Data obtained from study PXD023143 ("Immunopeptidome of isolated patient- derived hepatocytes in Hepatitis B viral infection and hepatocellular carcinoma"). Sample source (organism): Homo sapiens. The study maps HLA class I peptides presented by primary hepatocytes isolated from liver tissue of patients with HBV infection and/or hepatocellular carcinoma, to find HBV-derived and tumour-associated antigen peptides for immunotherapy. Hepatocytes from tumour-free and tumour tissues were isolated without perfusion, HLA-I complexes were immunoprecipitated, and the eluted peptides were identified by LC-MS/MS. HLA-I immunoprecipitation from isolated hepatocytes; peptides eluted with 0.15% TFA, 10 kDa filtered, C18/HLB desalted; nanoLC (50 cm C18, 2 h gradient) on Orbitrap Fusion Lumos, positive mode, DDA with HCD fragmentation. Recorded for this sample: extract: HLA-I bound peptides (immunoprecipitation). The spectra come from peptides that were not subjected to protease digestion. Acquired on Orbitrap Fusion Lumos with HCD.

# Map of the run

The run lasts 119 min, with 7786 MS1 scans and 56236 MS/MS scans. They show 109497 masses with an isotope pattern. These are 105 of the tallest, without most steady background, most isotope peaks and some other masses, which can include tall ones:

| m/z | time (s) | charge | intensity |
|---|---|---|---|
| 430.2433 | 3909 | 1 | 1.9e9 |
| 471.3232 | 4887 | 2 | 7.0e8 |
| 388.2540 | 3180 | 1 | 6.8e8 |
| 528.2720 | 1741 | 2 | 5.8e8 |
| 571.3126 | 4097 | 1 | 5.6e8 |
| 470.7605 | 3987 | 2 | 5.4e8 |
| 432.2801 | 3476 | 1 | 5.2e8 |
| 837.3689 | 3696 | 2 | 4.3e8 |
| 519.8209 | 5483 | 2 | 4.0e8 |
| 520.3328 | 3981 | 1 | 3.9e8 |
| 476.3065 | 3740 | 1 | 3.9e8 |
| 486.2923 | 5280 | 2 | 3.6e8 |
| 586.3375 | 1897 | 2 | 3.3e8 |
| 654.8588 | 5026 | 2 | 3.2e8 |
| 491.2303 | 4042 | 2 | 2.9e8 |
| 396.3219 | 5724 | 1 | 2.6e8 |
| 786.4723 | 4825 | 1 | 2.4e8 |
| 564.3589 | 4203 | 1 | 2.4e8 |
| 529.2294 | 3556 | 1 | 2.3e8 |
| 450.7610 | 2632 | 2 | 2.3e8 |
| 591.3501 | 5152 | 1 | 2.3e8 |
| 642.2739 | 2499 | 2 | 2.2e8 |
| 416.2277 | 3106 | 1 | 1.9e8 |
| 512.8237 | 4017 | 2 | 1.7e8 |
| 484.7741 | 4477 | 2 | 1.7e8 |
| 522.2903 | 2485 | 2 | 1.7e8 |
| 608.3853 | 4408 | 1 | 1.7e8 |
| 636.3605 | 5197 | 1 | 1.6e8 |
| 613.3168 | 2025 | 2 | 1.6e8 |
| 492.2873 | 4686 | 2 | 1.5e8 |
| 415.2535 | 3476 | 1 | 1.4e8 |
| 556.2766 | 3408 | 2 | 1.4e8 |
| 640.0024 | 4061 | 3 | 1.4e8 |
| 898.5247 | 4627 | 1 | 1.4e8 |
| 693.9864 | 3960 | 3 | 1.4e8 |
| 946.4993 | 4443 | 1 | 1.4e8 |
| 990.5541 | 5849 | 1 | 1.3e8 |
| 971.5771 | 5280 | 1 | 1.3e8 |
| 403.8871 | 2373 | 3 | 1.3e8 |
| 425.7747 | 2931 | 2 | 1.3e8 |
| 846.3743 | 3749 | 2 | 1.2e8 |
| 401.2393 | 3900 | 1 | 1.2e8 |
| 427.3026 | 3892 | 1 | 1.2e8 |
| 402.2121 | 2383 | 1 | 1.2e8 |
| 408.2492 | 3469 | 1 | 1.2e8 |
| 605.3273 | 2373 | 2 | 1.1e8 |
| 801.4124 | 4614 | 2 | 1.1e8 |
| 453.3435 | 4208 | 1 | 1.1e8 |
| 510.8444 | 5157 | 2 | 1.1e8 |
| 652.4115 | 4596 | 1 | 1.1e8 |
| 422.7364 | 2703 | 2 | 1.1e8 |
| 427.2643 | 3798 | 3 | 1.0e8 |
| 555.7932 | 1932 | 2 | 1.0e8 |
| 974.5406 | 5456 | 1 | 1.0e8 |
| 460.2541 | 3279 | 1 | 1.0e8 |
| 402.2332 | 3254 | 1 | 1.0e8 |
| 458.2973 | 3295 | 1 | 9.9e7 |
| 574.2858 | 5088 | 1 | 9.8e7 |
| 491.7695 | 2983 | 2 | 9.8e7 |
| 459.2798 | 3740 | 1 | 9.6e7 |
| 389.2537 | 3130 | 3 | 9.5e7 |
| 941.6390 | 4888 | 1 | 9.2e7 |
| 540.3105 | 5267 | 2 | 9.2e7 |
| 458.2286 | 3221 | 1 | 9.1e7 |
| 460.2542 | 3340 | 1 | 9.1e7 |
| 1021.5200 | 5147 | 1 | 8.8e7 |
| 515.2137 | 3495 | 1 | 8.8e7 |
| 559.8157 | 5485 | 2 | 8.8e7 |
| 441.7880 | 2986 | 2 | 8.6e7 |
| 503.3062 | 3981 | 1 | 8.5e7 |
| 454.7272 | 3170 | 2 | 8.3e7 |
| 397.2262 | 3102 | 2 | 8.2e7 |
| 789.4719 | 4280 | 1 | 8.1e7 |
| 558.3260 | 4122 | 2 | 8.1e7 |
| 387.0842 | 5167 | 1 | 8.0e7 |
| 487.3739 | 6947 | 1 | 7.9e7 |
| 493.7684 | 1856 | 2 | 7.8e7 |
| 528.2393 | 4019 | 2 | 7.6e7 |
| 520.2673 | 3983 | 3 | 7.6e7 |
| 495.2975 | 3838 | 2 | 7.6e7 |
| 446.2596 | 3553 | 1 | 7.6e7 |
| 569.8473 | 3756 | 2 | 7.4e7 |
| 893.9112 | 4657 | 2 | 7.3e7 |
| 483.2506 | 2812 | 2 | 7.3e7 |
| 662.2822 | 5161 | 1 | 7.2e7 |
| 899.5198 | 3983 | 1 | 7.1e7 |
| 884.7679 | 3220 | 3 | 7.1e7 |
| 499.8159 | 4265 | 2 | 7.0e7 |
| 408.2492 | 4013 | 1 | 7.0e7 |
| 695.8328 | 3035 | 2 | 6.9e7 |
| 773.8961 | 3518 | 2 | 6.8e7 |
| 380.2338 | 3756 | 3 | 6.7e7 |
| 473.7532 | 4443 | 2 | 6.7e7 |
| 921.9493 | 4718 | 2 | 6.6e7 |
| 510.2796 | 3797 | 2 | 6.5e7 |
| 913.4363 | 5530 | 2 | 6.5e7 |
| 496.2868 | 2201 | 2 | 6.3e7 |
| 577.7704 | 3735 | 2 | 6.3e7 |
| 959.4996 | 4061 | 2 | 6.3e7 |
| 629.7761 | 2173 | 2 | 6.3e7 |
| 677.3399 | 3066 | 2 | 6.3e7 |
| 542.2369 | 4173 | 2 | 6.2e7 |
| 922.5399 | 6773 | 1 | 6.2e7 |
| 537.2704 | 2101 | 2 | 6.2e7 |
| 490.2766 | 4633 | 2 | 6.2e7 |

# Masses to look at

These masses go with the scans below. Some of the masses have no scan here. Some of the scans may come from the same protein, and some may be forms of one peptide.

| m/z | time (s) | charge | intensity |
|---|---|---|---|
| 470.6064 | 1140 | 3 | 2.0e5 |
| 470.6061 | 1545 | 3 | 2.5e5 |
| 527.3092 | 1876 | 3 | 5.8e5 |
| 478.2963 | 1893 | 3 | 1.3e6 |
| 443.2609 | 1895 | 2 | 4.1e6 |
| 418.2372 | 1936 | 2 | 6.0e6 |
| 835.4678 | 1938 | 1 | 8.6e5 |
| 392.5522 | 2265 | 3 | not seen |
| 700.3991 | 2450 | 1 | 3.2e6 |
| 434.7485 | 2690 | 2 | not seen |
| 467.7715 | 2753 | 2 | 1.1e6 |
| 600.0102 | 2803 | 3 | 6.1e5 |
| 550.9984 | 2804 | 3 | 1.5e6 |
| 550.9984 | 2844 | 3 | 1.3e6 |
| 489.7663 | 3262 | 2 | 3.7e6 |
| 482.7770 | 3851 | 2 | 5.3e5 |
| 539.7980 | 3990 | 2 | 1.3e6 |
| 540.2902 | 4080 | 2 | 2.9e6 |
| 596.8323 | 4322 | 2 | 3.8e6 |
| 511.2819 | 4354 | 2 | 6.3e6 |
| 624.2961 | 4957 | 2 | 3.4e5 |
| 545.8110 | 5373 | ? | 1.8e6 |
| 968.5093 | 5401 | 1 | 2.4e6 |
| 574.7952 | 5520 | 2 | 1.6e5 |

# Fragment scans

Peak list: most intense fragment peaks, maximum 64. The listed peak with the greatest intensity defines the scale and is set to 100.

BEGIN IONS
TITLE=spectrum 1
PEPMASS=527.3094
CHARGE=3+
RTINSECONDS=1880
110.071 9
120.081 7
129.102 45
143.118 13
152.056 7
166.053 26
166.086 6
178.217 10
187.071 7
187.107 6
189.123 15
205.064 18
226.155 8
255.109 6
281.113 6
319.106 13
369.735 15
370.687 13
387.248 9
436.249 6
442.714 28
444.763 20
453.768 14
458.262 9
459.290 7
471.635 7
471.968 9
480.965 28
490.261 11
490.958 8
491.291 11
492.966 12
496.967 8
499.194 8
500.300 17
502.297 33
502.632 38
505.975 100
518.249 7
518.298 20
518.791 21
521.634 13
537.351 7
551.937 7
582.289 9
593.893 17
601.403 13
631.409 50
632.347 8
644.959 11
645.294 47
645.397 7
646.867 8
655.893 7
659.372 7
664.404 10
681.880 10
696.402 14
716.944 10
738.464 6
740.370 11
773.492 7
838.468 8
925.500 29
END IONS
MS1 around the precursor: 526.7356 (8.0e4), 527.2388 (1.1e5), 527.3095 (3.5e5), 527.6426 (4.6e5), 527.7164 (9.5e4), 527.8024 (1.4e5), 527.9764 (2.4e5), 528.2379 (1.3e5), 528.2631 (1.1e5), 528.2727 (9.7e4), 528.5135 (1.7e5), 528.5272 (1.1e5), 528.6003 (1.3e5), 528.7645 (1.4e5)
What each peak is:
mz,ion
189.123,y2+
601.403,y6+
738.464,y7+
369.735,y7++
631.409,y12++
459.290,y13+++
716.944,y14++
205.064,b2+
319.106,b3+
490.261,b9++
646.867,b12++
696.402,b13++
255.109,b3-CH4SO+
505.975,p-CH4SO+++
521.634,p-NH3+++
110.071,H immonium
Proposed sequence: M[Oxidation]GNPKVKAHGKKVLG [almost certain]

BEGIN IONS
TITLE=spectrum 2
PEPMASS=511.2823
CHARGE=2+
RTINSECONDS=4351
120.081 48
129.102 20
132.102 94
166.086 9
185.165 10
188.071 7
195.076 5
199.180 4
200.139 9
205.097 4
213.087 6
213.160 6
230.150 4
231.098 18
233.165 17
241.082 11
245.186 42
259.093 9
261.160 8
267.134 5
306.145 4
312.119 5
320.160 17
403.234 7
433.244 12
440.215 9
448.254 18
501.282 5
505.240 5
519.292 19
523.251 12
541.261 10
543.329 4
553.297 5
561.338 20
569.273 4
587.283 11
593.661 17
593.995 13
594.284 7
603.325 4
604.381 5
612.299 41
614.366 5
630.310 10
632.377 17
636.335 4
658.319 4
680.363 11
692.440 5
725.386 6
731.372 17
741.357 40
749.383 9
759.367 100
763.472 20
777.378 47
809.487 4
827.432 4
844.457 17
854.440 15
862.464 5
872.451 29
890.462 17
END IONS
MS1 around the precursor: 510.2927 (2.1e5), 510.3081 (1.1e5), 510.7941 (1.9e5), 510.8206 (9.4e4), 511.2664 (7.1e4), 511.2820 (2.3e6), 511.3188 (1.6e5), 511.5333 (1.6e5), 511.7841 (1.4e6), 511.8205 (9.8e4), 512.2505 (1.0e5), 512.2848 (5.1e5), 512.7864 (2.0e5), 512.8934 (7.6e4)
What each peak is:
mz,ion
132.102,y1+
245.186,y2+
692.440,y6+
763.472,y7+
259.093,b2+
630.310,b6+
777.378,b7+
890.462,b8+
241.082,b2-H2O+
312.119,b3-H2O+
440.215,b4-H2O+
541.261,b5-H2O+
612.299,b6-H2O+
759.367,b7-H2O+
872.451,b8-H2O+
231.098,a2+
749.383,a7+
862.464,a8+
200.139,internal AK
230.150,internal KT
233.165,internal FL-CO
261.160,internal FL
320.160,internal TAF
433.244,internal TAFL
448.254,internal KTAF
120.081,F immonium
Proposed sequence: EEAKTAFLL [almost certain]

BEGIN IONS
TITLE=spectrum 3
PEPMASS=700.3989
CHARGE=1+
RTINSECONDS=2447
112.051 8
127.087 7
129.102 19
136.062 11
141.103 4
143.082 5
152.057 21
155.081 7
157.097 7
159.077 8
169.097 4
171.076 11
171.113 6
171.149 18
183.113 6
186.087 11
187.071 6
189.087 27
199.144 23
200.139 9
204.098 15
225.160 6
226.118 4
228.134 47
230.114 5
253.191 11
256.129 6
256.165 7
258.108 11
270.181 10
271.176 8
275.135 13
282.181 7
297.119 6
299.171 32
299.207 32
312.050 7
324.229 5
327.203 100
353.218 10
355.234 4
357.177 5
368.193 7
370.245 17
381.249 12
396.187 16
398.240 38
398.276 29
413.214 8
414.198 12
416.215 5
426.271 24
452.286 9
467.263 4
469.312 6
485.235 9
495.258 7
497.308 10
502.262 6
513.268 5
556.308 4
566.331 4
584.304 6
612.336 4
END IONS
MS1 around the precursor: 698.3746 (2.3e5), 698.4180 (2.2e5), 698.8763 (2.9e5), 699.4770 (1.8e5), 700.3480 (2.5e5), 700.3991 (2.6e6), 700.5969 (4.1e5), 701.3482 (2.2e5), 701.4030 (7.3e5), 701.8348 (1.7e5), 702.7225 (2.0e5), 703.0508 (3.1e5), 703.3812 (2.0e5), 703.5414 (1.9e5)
What each peak is:
mz,ion
204.098,y2+
275.135,y3+
502.262,y6+
199.144,b2+
270.181,b3+
327.203,b4+
426.271,b5+
497.308,b6+
186.087,y2-H2O+
357.177,y4-NH3+
414.198,y5-NH3+
485.235,y6-NH3+
584.304,y7-NH3+
171.149,a2+
299.207,a4+
398.276,a5+
469.312,a6+
228.134,internal VAG
299.171,internal AGVA
Proposed sequence: VVAGVANA [highly likely]

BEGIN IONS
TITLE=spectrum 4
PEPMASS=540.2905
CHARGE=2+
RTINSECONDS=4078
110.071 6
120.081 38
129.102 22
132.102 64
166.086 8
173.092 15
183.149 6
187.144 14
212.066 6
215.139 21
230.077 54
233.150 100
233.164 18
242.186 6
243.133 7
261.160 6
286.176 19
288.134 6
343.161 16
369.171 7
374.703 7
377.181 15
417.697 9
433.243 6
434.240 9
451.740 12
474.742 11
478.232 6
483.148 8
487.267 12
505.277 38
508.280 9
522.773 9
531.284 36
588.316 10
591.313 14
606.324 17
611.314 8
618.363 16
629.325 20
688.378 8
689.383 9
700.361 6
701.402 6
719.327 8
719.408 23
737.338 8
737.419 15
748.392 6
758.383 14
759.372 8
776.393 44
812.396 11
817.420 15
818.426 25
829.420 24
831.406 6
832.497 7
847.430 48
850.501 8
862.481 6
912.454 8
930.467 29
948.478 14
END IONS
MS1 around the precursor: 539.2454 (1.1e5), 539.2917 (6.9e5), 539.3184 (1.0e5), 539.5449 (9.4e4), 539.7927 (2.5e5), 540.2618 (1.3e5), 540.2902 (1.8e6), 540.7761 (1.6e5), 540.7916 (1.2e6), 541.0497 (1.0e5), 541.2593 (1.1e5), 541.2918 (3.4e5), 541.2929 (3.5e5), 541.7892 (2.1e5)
What each peak is:
mz,ion
132.102,y1+
233.150,y2+
737.419,y7+
850.501,y8+
230.077,b2+
343.161,b3+
629.325,b6+
776.393,b7+
847.430,b8+
948.478,b9+
474.742,b9++
215.139,y2-H2O+
286.176,y3-H2O+
433.243,y4-H2O+
591.313,y6-H2O+
719.408,y7-H2O+
832.497,y8-H2O+
212.066,b2-H2O+
611.314,b6-H2O+
758.383,b7-H2O+
759.372,b7-NH3+
829.420,b8-H2O+
930.467,b9-H2O+
531.284,p-H2O++
173.092,internal AT
242.186,internal LK
377.181,internal GTFA
434.240,internal KGTF
120.081,F immonium
Proposed sequence: DNLKGTFATL [almost certain]

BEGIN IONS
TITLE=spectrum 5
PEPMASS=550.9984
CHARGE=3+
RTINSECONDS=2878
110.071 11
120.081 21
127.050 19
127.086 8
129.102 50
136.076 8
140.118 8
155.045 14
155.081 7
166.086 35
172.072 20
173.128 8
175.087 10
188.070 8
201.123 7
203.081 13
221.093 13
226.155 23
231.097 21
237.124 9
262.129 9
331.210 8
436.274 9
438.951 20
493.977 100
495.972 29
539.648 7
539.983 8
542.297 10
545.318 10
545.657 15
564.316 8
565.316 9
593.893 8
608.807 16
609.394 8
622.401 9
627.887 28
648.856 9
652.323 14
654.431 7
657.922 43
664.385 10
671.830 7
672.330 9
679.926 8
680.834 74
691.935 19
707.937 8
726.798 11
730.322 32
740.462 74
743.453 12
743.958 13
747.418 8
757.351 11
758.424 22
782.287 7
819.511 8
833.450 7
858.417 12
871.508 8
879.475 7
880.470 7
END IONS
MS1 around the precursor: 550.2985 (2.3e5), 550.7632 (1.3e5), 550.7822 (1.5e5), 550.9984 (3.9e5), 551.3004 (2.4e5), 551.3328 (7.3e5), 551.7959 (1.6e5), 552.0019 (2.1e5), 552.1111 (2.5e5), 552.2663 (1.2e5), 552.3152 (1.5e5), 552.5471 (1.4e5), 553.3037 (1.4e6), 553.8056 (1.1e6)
What each peak is:
mz,ion
166.086,y1+
237.124,y2+
819.511,y8+
627.887,y12++
691.935,y13++
740.462,y14++
493.977,y14+++
172.072,b2+
707.937,b14++
743.453,b15++
155.045,b2-NH3+
545.318,p-NH3+++
110.071,H immonium
120.081,F immonium
545.657,p-NH3+++ isotope
743.958,b15++ isotope
Proposed sequence: GNPKVKAHGKKVLGAF [highly likely]

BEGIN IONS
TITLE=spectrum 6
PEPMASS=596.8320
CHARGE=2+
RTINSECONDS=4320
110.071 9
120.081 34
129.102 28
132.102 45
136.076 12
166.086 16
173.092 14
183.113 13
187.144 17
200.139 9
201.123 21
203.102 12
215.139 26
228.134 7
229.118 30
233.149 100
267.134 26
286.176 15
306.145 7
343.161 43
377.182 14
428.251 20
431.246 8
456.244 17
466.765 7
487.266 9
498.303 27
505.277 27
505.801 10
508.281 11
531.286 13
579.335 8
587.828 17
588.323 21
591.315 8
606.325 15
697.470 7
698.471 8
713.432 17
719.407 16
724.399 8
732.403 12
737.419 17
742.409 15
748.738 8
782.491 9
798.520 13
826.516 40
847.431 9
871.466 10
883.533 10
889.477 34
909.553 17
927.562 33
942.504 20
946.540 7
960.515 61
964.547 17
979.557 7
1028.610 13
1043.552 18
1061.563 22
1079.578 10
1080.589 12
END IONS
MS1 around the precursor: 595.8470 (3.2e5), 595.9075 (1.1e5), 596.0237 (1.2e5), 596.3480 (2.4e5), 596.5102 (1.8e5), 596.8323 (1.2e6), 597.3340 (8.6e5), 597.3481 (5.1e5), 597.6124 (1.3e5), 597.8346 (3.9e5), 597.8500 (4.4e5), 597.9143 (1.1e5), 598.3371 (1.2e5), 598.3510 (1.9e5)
Relative to scan 4, the neutral mass is about 113.08 Da heavier. The peaks in common include that scan's y1+, y2+ and y7+. Shifted by that mass: scan 4's b2+ to 343.161 (b3+ here), b3+ to 456.244 (b4+ here), b6+ to 742.409 (b7+ here), b7+ to 889.477 (b8+ here), b8+ to 960.515 (b9+ here).
What each peak is:
mz,ion
132.102,y1+
233.149,y2+
737.419,y7+
964.547,y9+
1079.578,y10+
229.118,b2+
343.161,b3+
456.244,b4+
742.409,b7+
889.477,b8+
960.515,b9+
1061.563,b10+
531.286,b10++
215.139,y2-H2O+
286.176,y3-H2O+
591.315,y6-H2O+
719.407,y7-H2O+
946.540,y9-H2O+
724.399,b7-H2O+
871.466,b8-H2O+
942.504,b9-H2O+
1043.552,b10-H2O+
201.123,a2+
428.251,a4+
587.828,p-H2O++
588.323,p-NH3++
173.092,internal AT
200.139,internal NL-CO
228.134,internal NL
306.145,internal GTF
377.182,internal GTFA
120.081,F immonium
1080.589,y10+ isotope
Proposed sequence: LDNLKGTFATL [almost certain]
Probably mixed in: ITLRQTITTF, charge 2, m/z 597.35; its peaks: y1+ 166.086, y2+ 267.134, b6+ 713.432, b7+ 826.516, b8+ 927.562, y8+ 979.557, b9+ 1028.610

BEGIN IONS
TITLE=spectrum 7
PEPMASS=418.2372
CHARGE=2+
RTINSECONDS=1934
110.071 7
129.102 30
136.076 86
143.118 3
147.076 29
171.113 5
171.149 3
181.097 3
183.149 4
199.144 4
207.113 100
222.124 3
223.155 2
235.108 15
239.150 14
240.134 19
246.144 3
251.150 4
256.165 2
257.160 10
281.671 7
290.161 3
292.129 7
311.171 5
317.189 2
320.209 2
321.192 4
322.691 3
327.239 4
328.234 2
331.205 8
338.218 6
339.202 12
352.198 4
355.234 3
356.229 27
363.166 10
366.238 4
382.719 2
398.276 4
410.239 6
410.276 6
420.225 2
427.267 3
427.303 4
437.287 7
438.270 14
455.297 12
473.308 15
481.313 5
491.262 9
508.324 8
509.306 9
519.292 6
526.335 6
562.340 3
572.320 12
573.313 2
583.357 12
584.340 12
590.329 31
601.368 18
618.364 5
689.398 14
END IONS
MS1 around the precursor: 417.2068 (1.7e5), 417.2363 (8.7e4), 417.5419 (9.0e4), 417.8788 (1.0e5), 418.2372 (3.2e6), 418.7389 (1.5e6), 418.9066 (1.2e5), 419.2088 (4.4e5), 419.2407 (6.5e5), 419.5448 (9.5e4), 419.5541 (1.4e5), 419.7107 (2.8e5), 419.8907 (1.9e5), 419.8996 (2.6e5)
What each peak is:
mz,ion
147.076,y2+
246.144,y3+
473.308,y5+
601.368,y6+
382.719,y7++
235.108,b2+
363.166,b3+
491.262,b4+
590.329,b5+
689.398,b6+
584.340,y6-NH3+
572.320,b5-H2O+
207.113,a2+
143.118,internal VA-CO
171.113,internal VA
171.149,internal VV-CO
199.144,internal VV
257.160,internal QK
292.129,internal YQ
327.239,internal KVV
356.229,internal QKV
398.276,internal KVVA
420.225,internal YQK
455.297,internal QKVV
519.292,internal YQKV
136.076,Y immonium
Proposed sequence: AYQKVVAG [highly likely]

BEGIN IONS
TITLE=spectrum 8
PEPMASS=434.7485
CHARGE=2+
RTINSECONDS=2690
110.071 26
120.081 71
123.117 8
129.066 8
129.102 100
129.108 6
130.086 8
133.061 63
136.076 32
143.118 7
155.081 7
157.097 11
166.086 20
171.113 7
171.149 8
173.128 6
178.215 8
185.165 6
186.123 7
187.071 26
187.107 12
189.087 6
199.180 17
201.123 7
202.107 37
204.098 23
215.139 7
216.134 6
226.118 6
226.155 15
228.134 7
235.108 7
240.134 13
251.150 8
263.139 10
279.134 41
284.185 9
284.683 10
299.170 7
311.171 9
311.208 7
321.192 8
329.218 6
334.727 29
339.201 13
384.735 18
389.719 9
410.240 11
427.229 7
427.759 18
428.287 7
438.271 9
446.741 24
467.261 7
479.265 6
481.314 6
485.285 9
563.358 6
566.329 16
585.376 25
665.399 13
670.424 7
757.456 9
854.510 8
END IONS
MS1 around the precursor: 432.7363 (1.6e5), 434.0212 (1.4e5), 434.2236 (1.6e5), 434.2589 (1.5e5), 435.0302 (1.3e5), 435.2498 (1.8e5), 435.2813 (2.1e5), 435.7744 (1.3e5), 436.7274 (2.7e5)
What each peak is:
mz,ion
133.061,y1+
204.098,y2+
757.456,y8+
240.134,b2+
339.201,b3+
438.271,b4+
566.329,b6+
665.399,b7+
187.071,y2-NH3+
321.192,b3-H2O+
311.208,a3+
228.134,internal VAG
299.170,internal AGVA
Proposed sequence: [Gln->pyro-Glu]-QKVVAGVAN [almost certain]

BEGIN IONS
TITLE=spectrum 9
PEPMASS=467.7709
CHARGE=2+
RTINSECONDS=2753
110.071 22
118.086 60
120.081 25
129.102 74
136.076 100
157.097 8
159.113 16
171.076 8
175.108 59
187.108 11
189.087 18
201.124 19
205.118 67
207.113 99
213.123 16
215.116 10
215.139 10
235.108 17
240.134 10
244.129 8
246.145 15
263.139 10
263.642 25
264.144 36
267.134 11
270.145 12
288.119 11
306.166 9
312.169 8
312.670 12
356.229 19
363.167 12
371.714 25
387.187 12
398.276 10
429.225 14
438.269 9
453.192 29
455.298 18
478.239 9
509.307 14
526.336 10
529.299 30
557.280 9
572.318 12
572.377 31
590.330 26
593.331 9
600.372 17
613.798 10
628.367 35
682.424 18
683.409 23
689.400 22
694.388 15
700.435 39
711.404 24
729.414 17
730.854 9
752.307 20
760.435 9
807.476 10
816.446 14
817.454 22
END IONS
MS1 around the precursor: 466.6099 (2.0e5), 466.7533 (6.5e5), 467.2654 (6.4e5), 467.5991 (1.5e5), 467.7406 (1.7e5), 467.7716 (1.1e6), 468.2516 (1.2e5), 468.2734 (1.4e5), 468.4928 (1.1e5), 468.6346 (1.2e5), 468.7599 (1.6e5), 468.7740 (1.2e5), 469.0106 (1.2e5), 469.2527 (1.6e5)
Relative to scan 7, the neutral mass is about 99.07 Da heavier. Shared peaks include scan 7's b2+, b3+, b5+ and b6+. Shifted by that mass: that scan's y2+ to 246.145 (y3+ here), y5+ to 572.377 (y6+ here), y6+ to 700.435 (y7+ here).
What each peak is:
mz,ion
118.086,y1+
175.108,y2+
246.145,y3+
572.377,y6+
700.435,y7+
235.108,b2+
363.167,b3+
590.330,b5+
689.400,b6+
760.435,b7+
817.454,b8+
157.097,y2-H2O+
683.409,y7-NH3+
572.318,b5-H2O+
371.714,b7-H2O++
207.113,a2+
356.229,internal QKV
398.276,internal KVVA
455.298,internal QKVV
136.076,Y immonium
Proposed sequence: AYQKVVAGV [almost certain]

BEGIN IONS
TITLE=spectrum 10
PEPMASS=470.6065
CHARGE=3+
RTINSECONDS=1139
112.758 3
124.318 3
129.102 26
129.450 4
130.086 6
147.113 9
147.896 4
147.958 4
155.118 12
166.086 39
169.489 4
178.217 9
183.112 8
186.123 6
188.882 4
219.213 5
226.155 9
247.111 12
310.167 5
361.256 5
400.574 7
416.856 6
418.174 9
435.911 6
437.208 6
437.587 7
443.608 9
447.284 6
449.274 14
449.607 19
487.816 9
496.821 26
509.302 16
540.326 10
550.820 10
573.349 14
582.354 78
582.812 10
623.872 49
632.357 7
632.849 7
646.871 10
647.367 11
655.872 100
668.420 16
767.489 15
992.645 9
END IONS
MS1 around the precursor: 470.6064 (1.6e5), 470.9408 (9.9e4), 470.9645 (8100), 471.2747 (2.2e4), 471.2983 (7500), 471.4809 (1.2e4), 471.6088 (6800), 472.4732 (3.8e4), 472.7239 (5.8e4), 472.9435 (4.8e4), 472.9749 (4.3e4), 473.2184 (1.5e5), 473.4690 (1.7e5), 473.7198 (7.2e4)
What each peak is:
mz,ion
147.113,y1+
540.326,y5+
668.420,y6+
767.489,y7+
992.645,y9+
496.821,y9++
582.354,y11++
655.872,y12++
437.587,y12+++
247.111,b2+
418.174,b4+
632.357,b12++
129.102,y1-H2O+
130.086,y1-NH3+
623.872,y12-CH4SO++
183.112,b2-CH4SO+
449.274,p-CH4SO+++
186.123,internal GK
226.155,internal PK
449.607,p-CH4SO+++ isotope
Proposed sequence: VM[Oxidation]GNPKVKAHGKK [almost certain]

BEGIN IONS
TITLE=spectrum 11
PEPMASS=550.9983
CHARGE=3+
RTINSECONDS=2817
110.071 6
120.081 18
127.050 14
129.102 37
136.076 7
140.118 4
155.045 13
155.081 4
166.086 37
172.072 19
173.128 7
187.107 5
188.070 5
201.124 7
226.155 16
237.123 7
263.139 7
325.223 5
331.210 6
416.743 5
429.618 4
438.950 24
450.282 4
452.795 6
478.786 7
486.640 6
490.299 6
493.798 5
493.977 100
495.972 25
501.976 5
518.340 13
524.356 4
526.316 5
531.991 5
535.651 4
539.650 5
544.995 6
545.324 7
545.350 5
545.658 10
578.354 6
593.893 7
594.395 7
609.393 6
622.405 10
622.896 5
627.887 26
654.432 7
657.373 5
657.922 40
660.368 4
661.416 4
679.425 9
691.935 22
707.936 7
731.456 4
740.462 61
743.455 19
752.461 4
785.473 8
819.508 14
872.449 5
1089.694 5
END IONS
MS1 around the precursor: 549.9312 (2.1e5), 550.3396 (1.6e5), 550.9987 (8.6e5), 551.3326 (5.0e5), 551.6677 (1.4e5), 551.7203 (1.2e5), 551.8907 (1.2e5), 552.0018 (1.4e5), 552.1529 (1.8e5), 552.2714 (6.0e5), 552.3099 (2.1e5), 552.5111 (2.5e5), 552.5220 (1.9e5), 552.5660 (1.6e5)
The same precursor as scan 5. Shared peaks include scan 5's b15++, y1+, y2+, y8+, y12++, y13++, y14++ and y14+++.
What each peak is:
mz,ion
166.086,y1+
237.123,y2+
819.508,y8+
478.786,y9++
578.354,y11++
627.887,y12++
691.935,y13++
740.462,y14++
493.977,y14+++
531.991,y15+++
172.072,b2+
416.743,b8++
679.425,b13++
707.936,b14++
743.455,b15++
155.045,b2-NH3+
544.995,p-H2O+++
545.324,p-NH3+++
325.223,internal PKV
524.356,internal PKVKA
661.416,internal PKVKAH
110.071,H immonium
120.081,F immonium
545.658,p-NH3+++ isotope
Proposed sequence: GNPKVKAHGKKVLGAF [almost certain]

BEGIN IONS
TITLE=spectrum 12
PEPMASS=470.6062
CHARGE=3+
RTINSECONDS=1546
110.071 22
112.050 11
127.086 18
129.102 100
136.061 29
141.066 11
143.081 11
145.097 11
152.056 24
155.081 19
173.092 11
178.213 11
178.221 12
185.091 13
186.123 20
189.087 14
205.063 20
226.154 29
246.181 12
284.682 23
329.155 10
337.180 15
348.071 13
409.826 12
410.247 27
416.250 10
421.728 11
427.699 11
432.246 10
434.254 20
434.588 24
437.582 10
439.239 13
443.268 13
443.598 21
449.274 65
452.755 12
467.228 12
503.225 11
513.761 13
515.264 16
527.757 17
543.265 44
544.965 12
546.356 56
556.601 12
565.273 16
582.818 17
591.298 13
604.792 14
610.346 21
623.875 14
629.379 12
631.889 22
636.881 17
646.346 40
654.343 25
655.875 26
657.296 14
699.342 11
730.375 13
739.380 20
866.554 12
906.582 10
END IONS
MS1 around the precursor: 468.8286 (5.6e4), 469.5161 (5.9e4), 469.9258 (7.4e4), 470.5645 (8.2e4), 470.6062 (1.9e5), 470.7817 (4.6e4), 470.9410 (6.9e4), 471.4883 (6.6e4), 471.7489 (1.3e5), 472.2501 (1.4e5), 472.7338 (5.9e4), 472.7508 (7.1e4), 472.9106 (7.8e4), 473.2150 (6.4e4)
Compared with scan 1, the neutral mass is about 170.11 Da lighter. Recurring here: that scan's b2+. Shifted by that mass, divided by the ion's charge: scan 1's y7++ to 284.682 (y5++ here), y12++ to 546.356 (y10++ here), y14++ to 631.889 (y12++ here).
What each peak is:
mz,ion
246.181,y2+
284.682,y5++
866.554,y8+
546.356,y10++
631.889,y12++
205.063,b2+
421.728,b8++
582.818,b11++
141.066,b2-CH4SO+
449.274,p-CH4SO+++
110.071,H immonium
Proposed sequence: M[Oxidation]GNPKVKAHGKKV [highly likely]

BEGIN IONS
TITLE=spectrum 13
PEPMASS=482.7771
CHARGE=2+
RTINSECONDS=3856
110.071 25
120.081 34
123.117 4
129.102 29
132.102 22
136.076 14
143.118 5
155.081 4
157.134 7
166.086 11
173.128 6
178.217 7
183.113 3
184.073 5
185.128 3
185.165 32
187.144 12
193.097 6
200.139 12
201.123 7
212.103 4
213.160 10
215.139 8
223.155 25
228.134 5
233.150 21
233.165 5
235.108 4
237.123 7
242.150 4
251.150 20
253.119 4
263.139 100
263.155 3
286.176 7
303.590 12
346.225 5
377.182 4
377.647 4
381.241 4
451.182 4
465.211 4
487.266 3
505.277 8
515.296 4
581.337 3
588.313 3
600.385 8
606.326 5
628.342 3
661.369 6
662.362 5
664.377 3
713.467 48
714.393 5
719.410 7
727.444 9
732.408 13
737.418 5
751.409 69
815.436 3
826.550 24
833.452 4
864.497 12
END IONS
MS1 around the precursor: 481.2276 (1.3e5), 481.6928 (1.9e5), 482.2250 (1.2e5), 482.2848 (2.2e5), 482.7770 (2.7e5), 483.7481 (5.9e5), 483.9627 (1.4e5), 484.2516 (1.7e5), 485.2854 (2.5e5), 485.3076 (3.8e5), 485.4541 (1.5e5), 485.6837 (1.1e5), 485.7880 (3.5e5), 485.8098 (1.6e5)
Compared with scan 4, this peptide measures about 115.03 Da lighter. Shared peaks include scan 4's y1+, y2+ and y7+. Shifted by that mass: that scan's b3+ to 228.134 (b2+ here), b7+ to 661.369 (b6+ here), b8+ to 732.408 (b7+ here), b9+ to 833.452 (b8+ here).
What each peak is:
mz,ion
132.102,y1+
233.150,y2+
737.418,y7+
228.134,b2+
661.369,b6+
732.408,b7+
833.452,b8+
215.139,y2-H2O+
286.176,y3-H2O+
719.410,y7-H2O+
714.393,b7-H2O+
815.436,b8-H2O+
200.139,a2+
120.081,F immonium
Proposed sequence: NLKGTFATL [more likely than not]
Probably mixed in: VLSSRLAFA, charge 2, m/z 482.28; its peaks: b2+ 213.160, y2+ 237.123, y6+ 664.377, b7+ 727.444, y7+ 751.409, y8+ 864.497

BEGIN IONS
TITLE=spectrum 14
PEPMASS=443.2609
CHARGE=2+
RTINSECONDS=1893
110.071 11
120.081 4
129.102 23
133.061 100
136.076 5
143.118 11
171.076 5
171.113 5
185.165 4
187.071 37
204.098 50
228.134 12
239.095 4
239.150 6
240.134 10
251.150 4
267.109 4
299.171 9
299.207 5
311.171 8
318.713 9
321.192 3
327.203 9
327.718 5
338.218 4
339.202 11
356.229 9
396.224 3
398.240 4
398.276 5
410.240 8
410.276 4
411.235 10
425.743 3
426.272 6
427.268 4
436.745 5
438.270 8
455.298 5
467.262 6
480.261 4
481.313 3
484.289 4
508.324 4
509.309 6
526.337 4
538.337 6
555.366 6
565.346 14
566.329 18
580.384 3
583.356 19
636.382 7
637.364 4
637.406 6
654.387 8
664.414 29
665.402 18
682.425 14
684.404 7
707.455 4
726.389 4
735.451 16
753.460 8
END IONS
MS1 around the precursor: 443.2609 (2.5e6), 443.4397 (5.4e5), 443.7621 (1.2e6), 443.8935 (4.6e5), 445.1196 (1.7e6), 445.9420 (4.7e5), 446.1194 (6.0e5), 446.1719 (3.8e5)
Against scan 8, the neutral mass is about 17.02 Da heavier. Recurring here: scan 8's y1+ and y2+. Moved by the same mass: that scan's b3+ to 356.229, b4+ to 455.298, b6+ to 583.356, b7+ to 682.425.
What each peak is:
mz,ion
133.061,y1+
204.098,y2+
356.229,b3+
455.298,b4+
526.337,b5+
583.356,b6+
682.425,b7+
753.460,b8+
187.071,y2-NH3+
239.150,b2-H2O+
240.134,b2-NH3+
338.218,b3-H2O+
339.202,b3-NH3+
438.270,b4-NH3+
508.324,b5-H2O+
509.309,b5-NH3+
565.346,b6-H2O+
566.329,b6-NH3+
664.414,b7-H2O+
665.402,b7-NH3+
735.451,b8-H2O+
143.118,internal VA-CO
171.113,internal VA
228.134,internal VAG
299.171,internal AGVA
327.203,internal VVAG
398.276,internal KVVA
Proposed sequence: QKVVAGVAN [almost certain]

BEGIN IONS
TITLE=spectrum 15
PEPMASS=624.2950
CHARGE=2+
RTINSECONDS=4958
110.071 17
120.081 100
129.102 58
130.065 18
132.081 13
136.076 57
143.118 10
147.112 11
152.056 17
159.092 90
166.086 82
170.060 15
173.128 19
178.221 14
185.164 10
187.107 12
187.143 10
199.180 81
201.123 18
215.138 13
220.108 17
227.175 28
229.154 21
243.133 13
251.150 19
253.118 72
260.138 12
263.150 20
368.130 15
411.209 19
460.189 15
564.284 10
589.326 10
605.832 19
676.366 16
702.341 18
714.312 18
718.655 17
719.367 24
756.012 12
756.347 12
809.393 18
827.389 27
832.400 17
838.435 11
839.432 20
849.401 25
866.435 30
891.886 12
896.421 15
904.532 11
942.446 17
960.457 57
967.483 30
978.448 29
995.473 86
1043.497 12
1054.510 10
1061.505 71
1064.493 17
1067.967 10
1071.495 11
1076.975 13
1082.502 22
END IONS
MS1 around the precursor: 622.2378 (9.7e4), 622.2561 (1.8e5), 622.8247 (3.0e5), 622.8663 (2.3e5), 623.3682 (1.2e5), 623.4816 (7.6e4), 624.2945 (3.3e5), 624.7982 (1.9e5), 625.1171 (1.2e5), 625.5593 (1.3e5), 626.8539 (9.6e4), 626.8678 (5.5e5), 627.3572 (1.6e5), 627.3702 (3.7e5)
What each peak is:
mz,ion
166.086,y1+
253.118,y2+
832.400,y6+
960.457,y7+
1061.505,y8+
719.367,b5+
866.435,b6+
995.473,b7+
1082.502,b8+
942.446,y7-H2O+
1043.497,y8-H2O+
702.341,b5-NH3+
849.401,b6-NH3+
978.448,b7-NH3+
1064.493,b8-H2O+
260.138,a2+
838.435,a6+
967.483,a7+
1054.510,a8+
120.081,F immonium
159.092,W immonium
Proposed sequence: WTQRFFESF [almost certain]

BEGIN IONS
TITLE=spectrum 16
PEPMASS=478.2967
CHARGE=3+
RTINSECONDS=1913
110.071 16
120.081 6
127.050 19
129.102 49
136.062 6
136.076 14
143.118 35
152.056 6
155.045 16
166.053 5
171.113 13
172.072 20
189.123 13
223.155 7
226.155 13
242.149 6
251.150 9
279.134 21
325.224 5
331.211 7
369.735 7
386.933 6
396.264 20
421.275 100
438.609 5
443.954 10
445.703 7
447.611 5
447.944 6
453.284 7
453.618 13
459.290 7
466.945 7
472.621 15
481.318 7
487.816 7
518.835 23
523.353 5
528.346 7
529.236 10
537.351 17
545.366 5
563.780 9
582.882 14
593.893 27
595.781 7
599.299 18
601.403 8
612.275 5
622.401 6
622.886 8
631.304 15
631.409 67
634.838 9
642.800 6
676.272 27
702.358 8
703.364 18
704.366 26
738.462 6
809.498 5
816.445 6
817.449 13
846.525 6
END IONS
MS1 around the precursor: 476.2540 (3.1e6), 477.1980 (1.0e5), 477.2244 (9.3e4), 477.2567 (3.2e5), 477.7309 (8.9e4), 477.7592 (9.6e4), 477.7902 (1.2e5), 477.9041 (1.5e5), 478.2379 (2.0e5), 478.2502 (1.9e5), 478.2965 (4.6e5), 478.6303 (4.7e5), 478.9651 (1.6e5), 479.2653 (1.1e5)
Against scan 11, this peptide measures about 218.10 Da lighter. Recurring here: scan 11's b2+. Shifted by that mass, divided by the ion's charge: that scan's y8+ to 601.403 (y6+ here), y9++ to 369.735 (y7++ here), y12++ to 518.835 (y10++ here), y13++ to 582.882 (y11++ here), y14++ to 631.409 (y12++ here).
What each peak is:
mz,ion
189.123,y2+
601.403,y6+
738.462,y7+
369.735,y7++
809.498,y8+
518.835,y10++
582.882,y11++
631.409,y12++
421.275,y12+++
459.290,y13+++
172.072,b2+
622.886,b12++
171.113,y2-H2O+
155.045,b2-NH3+
472.621,p-NH3+++
325.224,internal PKV
110.071,H immonium
Proposed sequence: GNPKVKAHGKKVLG [almost certain]

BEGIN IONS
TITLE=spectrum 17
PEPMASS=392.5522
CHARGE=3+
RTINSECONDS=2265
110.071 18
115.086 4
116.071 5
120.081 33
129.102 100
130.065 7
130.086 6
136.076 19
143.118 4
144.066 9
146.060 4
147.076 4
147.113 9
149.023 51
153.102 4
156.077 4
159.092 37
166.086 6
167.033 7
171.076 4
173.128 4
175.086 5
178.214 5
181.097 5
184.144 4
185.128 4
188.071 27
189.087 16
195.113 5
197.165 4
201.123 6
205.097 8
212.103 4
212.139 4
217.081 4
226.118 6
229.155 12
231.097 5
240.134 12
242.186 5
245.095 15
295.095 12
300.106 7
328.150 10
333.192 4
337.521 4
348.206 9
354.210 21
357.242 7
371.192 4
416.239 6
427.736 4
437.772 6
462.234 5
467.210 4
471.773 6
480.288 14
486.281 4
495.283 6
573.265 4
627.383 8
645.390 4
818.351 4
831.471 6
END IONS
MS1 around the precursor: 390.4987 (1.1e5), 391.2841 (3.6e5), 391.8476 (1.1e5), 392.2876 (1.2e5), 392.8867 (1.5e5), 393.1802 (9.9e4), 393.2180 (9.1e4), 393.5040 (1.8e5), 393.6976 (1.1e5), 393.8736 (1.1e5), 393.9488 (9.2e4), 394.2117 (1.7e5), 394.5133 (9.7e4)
What each peak is:
mz,ion
205.097,y1+
333.192,y2+
462.234,y3+
831.471,y6+
416.239,y6++
480.288,y7++
354.210,y8+++
217.081,b2+
486.281,b8++
573.265,y4-NH3+
471.773,y7-NH3++
328.150,b3-NH3+
189.087,a2+
159.092,W immonium
Proposed sequence: DTKKLQEKW [almost certain]

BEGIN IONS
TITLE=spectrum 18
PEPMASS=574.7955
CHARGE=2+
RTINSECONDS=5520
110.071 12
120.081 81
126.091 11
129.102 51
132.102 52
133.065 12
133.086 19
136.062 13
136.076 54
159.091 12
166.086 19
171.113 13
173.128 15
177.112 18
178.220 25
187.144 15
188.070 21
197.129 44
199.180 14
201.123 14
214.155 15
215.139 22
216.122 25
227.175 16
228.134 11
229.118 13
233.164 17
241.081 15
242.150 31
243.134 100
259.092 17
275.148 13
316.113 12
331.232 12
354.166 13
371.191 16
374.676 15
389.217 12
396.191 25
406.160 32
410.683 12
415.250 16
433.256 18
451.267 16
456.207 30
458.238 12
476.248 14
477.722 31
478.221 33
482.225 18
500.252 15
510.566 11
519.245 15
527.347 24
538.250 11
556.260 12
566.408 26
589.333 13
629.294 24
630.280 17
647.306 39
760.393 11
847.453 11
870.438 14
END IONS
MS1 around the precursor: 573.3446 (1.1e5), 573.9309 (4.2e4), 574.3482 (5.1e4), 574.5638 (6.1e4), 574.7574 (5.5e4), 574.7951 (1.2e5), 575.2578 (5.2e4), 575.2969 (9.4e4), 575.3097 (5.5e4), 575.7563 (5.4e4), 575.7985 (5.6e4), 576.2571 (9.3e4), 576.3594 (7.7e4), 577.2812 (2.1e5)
What each peak is:
mz,ion
132.102,y1+
242.150,b2+
389.217,b3+
647.306,b5+
760.393,b6+
243.134,y2-H2O+
371.191,y3-H2O+
500.252,b4-H2O+
629.294,b5-H2O+
630.280,b5-NH3+
870.438,b7-H2O+
214.155,a2+
406.160,internal FEE
519.245,internal LFEE
120.081,F immonium
Proposed sequence: QLFEELQEL [almost certain]

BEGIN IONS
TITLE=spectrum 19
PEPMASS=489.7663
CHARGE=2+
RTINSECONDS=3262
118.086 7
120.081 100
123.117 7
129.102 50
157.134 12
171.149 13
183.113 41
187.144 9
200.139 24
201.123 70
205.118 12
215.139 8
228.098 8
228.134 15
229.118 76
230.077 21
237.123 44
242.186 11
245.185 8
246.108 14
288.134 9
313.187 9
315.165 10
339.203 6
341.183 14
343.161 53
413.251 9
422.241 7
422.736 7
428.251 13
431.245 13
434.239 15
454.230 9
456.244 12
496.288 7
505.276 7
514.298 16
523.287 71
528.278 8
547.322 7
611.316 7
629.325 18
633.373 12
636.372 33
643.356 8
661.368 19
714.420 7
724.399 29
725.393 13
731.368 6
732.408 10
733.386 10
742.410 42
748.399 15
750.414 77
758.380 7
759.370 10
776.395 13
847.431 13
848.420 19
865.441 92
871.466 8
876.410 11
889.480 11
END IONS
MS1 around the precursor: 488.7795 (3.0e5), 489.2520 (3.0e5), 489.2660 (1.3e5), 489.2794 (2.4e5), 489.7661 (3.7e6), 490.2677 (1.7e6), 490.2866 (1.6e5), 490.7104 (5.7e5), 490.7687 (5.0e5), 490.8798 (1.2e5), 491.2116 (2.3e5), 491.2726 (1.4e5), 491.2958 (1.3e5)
Against scan 6, this peptide measures about 214.13 Da lighter. The peaks in common include scan 6's b2+, b3+, b4+, b7+ and b8+. Moved by the same mass: that scan's y7+ to 523.287 (y5+ here), y9+ to 750.414 (y7+ here), y10+ to 865.441 (y8+ here).
What each peak is:
mz,ion
237.123,y2+
523.287,y5+
636.372,y6+
750.414,y7+
865.441,y8+
229.118,b2+
343.161,b3+
456.244,b4+
742.410,b7+
889.480,b8+
505.276,y5-H2O+
732.408,y7-H2O+
733.386,y7-NH3+
847.431,y8-H2O+
848.420,y8-NH3+
724.399,b7-H2O+
871.466,b8-H2O+
201.123,a2+
315.165,a3+
428.251,a4+
200.139,internal NL-CO
228.134,internal NL
230.077,internal DN
242.186,internal LK
413.251,internal NLKG
434.239,internal KGTF
120.081,F immonium
Proposed sequence: LDNLKGTFA [almost certain]

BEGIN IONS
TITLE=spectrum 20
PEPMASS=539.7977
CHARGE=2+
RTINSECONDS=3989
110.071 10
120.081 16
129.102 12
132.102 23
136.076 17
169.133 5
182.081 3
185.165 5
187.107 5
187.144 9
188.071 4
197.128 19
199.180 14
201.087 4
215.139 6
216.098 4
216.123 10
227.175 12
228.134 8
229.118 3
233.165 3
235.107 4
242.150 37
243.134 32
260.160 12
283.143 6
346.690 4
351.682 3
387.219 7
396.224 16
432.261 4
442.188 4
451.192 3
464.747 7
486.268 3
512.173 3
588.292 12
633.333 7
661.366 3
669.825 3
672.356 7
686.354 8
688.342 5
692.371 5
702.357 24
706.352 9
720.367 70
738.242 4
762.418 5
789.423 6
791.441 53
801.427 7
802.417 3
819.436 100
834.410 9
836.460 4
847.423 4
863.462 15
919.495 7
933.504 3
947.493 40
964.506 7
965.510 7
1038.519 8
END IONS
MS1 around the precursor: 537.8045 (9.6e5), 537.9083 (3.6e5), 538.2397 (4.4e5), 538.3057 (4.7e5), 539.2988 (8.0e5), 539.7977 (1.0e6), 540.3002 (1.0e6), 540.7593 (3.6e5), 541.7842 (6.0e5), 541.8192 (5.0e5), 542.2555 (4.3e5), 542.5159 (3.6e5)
What each peak is:
mz,ion
132.102,y1+
260.160,y2+
965.510,y8+
215.139,b2+
486.268,b4+
633.333,b5+
720.367,b6+
819.436,b7+
947.493,b8+
242.150,y2-H2O+
243.134,y2-NH3+
847.423,y7-NH3+
197.128,b2-H2O+
702.357,b6-H2O+
351.682,b6-H2O++
801.427,b7-H2O+
187.144,a2+
692.371,a6+
791.441,a7+
919.495,a8+
187.107,internal SV
228.134,internal VQ
235.107,internal FS
120.081,F immonium
Proposed sequence: ITRDFSVQI [almost certain]

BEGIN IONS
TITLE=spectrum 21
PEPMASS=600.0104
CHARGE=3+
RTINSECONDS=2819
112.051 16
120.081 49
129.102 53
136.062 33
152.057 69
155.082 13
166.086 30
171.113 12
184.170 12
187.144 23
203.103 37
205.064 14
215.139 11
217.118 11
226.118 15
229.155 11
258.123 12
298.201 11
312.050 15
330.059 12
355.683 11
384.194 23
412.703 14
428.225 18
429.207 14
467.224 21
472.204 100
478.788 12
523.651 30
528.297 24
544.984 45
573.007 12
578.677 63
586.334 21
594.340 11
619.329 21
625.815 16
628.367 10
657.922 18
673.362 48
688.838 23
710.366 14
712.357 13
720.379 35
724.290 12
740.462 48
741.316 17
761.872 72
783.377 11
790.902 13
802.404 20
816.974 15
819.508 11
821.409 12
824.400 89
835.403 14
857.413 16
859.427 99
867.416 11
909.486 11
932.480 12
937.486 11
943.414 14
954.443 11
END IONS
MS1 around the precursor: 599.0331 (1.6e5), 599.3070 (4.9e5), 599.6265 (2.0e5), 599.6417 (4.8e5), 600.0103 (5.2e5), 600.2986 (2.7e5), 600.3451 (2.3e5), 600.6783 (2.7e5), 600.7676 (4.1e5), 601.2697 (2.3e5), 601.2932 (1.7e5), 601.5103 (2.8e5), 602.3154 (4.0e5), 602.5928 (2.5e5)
Compared with scan 1, the neutral mass is about 218.10 Da heavier. The peaks in common include scan 1's b2+. Shifted by that mass, divided by the ion's charge: scan 1's y6+ to 819.508 (y8+ here), y7++ to 478.788 (y9++ here), y12++ to 740.462 (y14++ here).
What each peak is:
mz,ion
166.086,y1+
819.508,y8+
478.788,y9++
740.462,y14++
205.064,b2+
816.974,b16++
578.677,p-CH4SO+++
594.340,p-NH3+++
120.081,F immonium
Proposed sequence: M[Oxidation]GNPKVKAHGKKVLGAF [highly likely]

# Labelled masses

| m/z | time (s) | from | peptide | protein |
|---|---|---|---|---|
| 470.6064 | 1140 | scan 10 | VM[Oxidation]GNPKVKAHGKK | HBB (or a close relative) |
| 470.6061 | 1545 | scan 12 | M[Oxidation]GNPKVKAHGKKV | HBB (or a close relative) |
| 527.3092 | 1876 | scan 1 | M[Oxidation]GNPKVKAHGKKVLG | HBB (or a close relative) |
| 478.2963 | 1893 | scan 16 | GNPKVKAHGKKVLG | HBB (or a close relative) |
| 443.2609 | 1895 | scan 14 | QKVVAGVAN | HBB (or a close relative) |
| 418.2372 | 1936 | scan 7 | AYQKVVAG | HBB (or a close relative) |
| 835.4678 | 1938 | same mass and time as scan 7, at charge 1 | AYQKVVAG | HBB (or a close relative) |
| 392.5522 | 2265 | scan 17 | DTKKLQEKW | DST |
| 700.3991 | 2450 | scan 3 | VVAGVANA | HBB (or a close relative) |
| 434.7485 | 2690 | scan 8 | [Gln->pyro-Glu]-QKVVAGVAN | HBB (or a close relative) |
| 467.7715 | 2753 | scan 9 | AYQKVVAGV | HBB (or a close relative) |
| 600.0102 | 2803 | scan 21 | M[Oxidation]GNPKVKAHGKKVLGAF | HBB (or a close relative) |
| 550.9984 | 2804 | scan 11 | GNPKVKAHGKKVLGAF | HBB (or a close relative) |
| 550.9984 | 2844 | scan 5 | GNPKVKAHGKKVLGAF | HBB (or a close relative) |
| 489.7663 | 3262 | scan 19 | LDNLKGTFA | HBB (or a close relative) |
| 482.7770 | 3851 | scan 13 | NLKGTFATL (uncertain) | HBB (or a close relative), if the peptide is right |
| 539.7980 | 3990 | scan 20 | ITRDFSVQI | HDLBP |
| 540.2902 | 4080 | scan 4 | DNLKGTFATL | HBB (or a close relative) |
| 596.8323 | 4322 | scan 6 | LDNLKGTFATL | HBB (or a close relative) |
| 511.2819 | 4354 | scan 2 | EEAKTAFLL | HMOX1 |
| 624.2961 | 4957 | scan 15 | WTQRFFESF | HBB (or a close relative) |
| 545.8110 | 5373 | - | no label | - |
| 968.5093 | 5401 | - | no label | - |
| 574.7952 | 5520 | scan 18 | QLFEELQEL | HMOX1 |

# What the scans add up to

- Scans 1, 3, 4, 5, 6, 7, 8, 9, 10, 11, 12, 14, 15, 16, 19 and 21: 14 peptides of Hemoglobin subunit beta (HBB, P68871). These scans cover residues 38-46, 55-72, 79-89 and 130-141 of its 147 residues. 11 of the peptides could also come from a close relative. Scan 13 may belong here too.
- Scans 2 and 18: 2 peptides of Heme oxygenase 1 (HMOX1, P09601). These scans cover residues 201-209 and 212-220 of its 288 residues.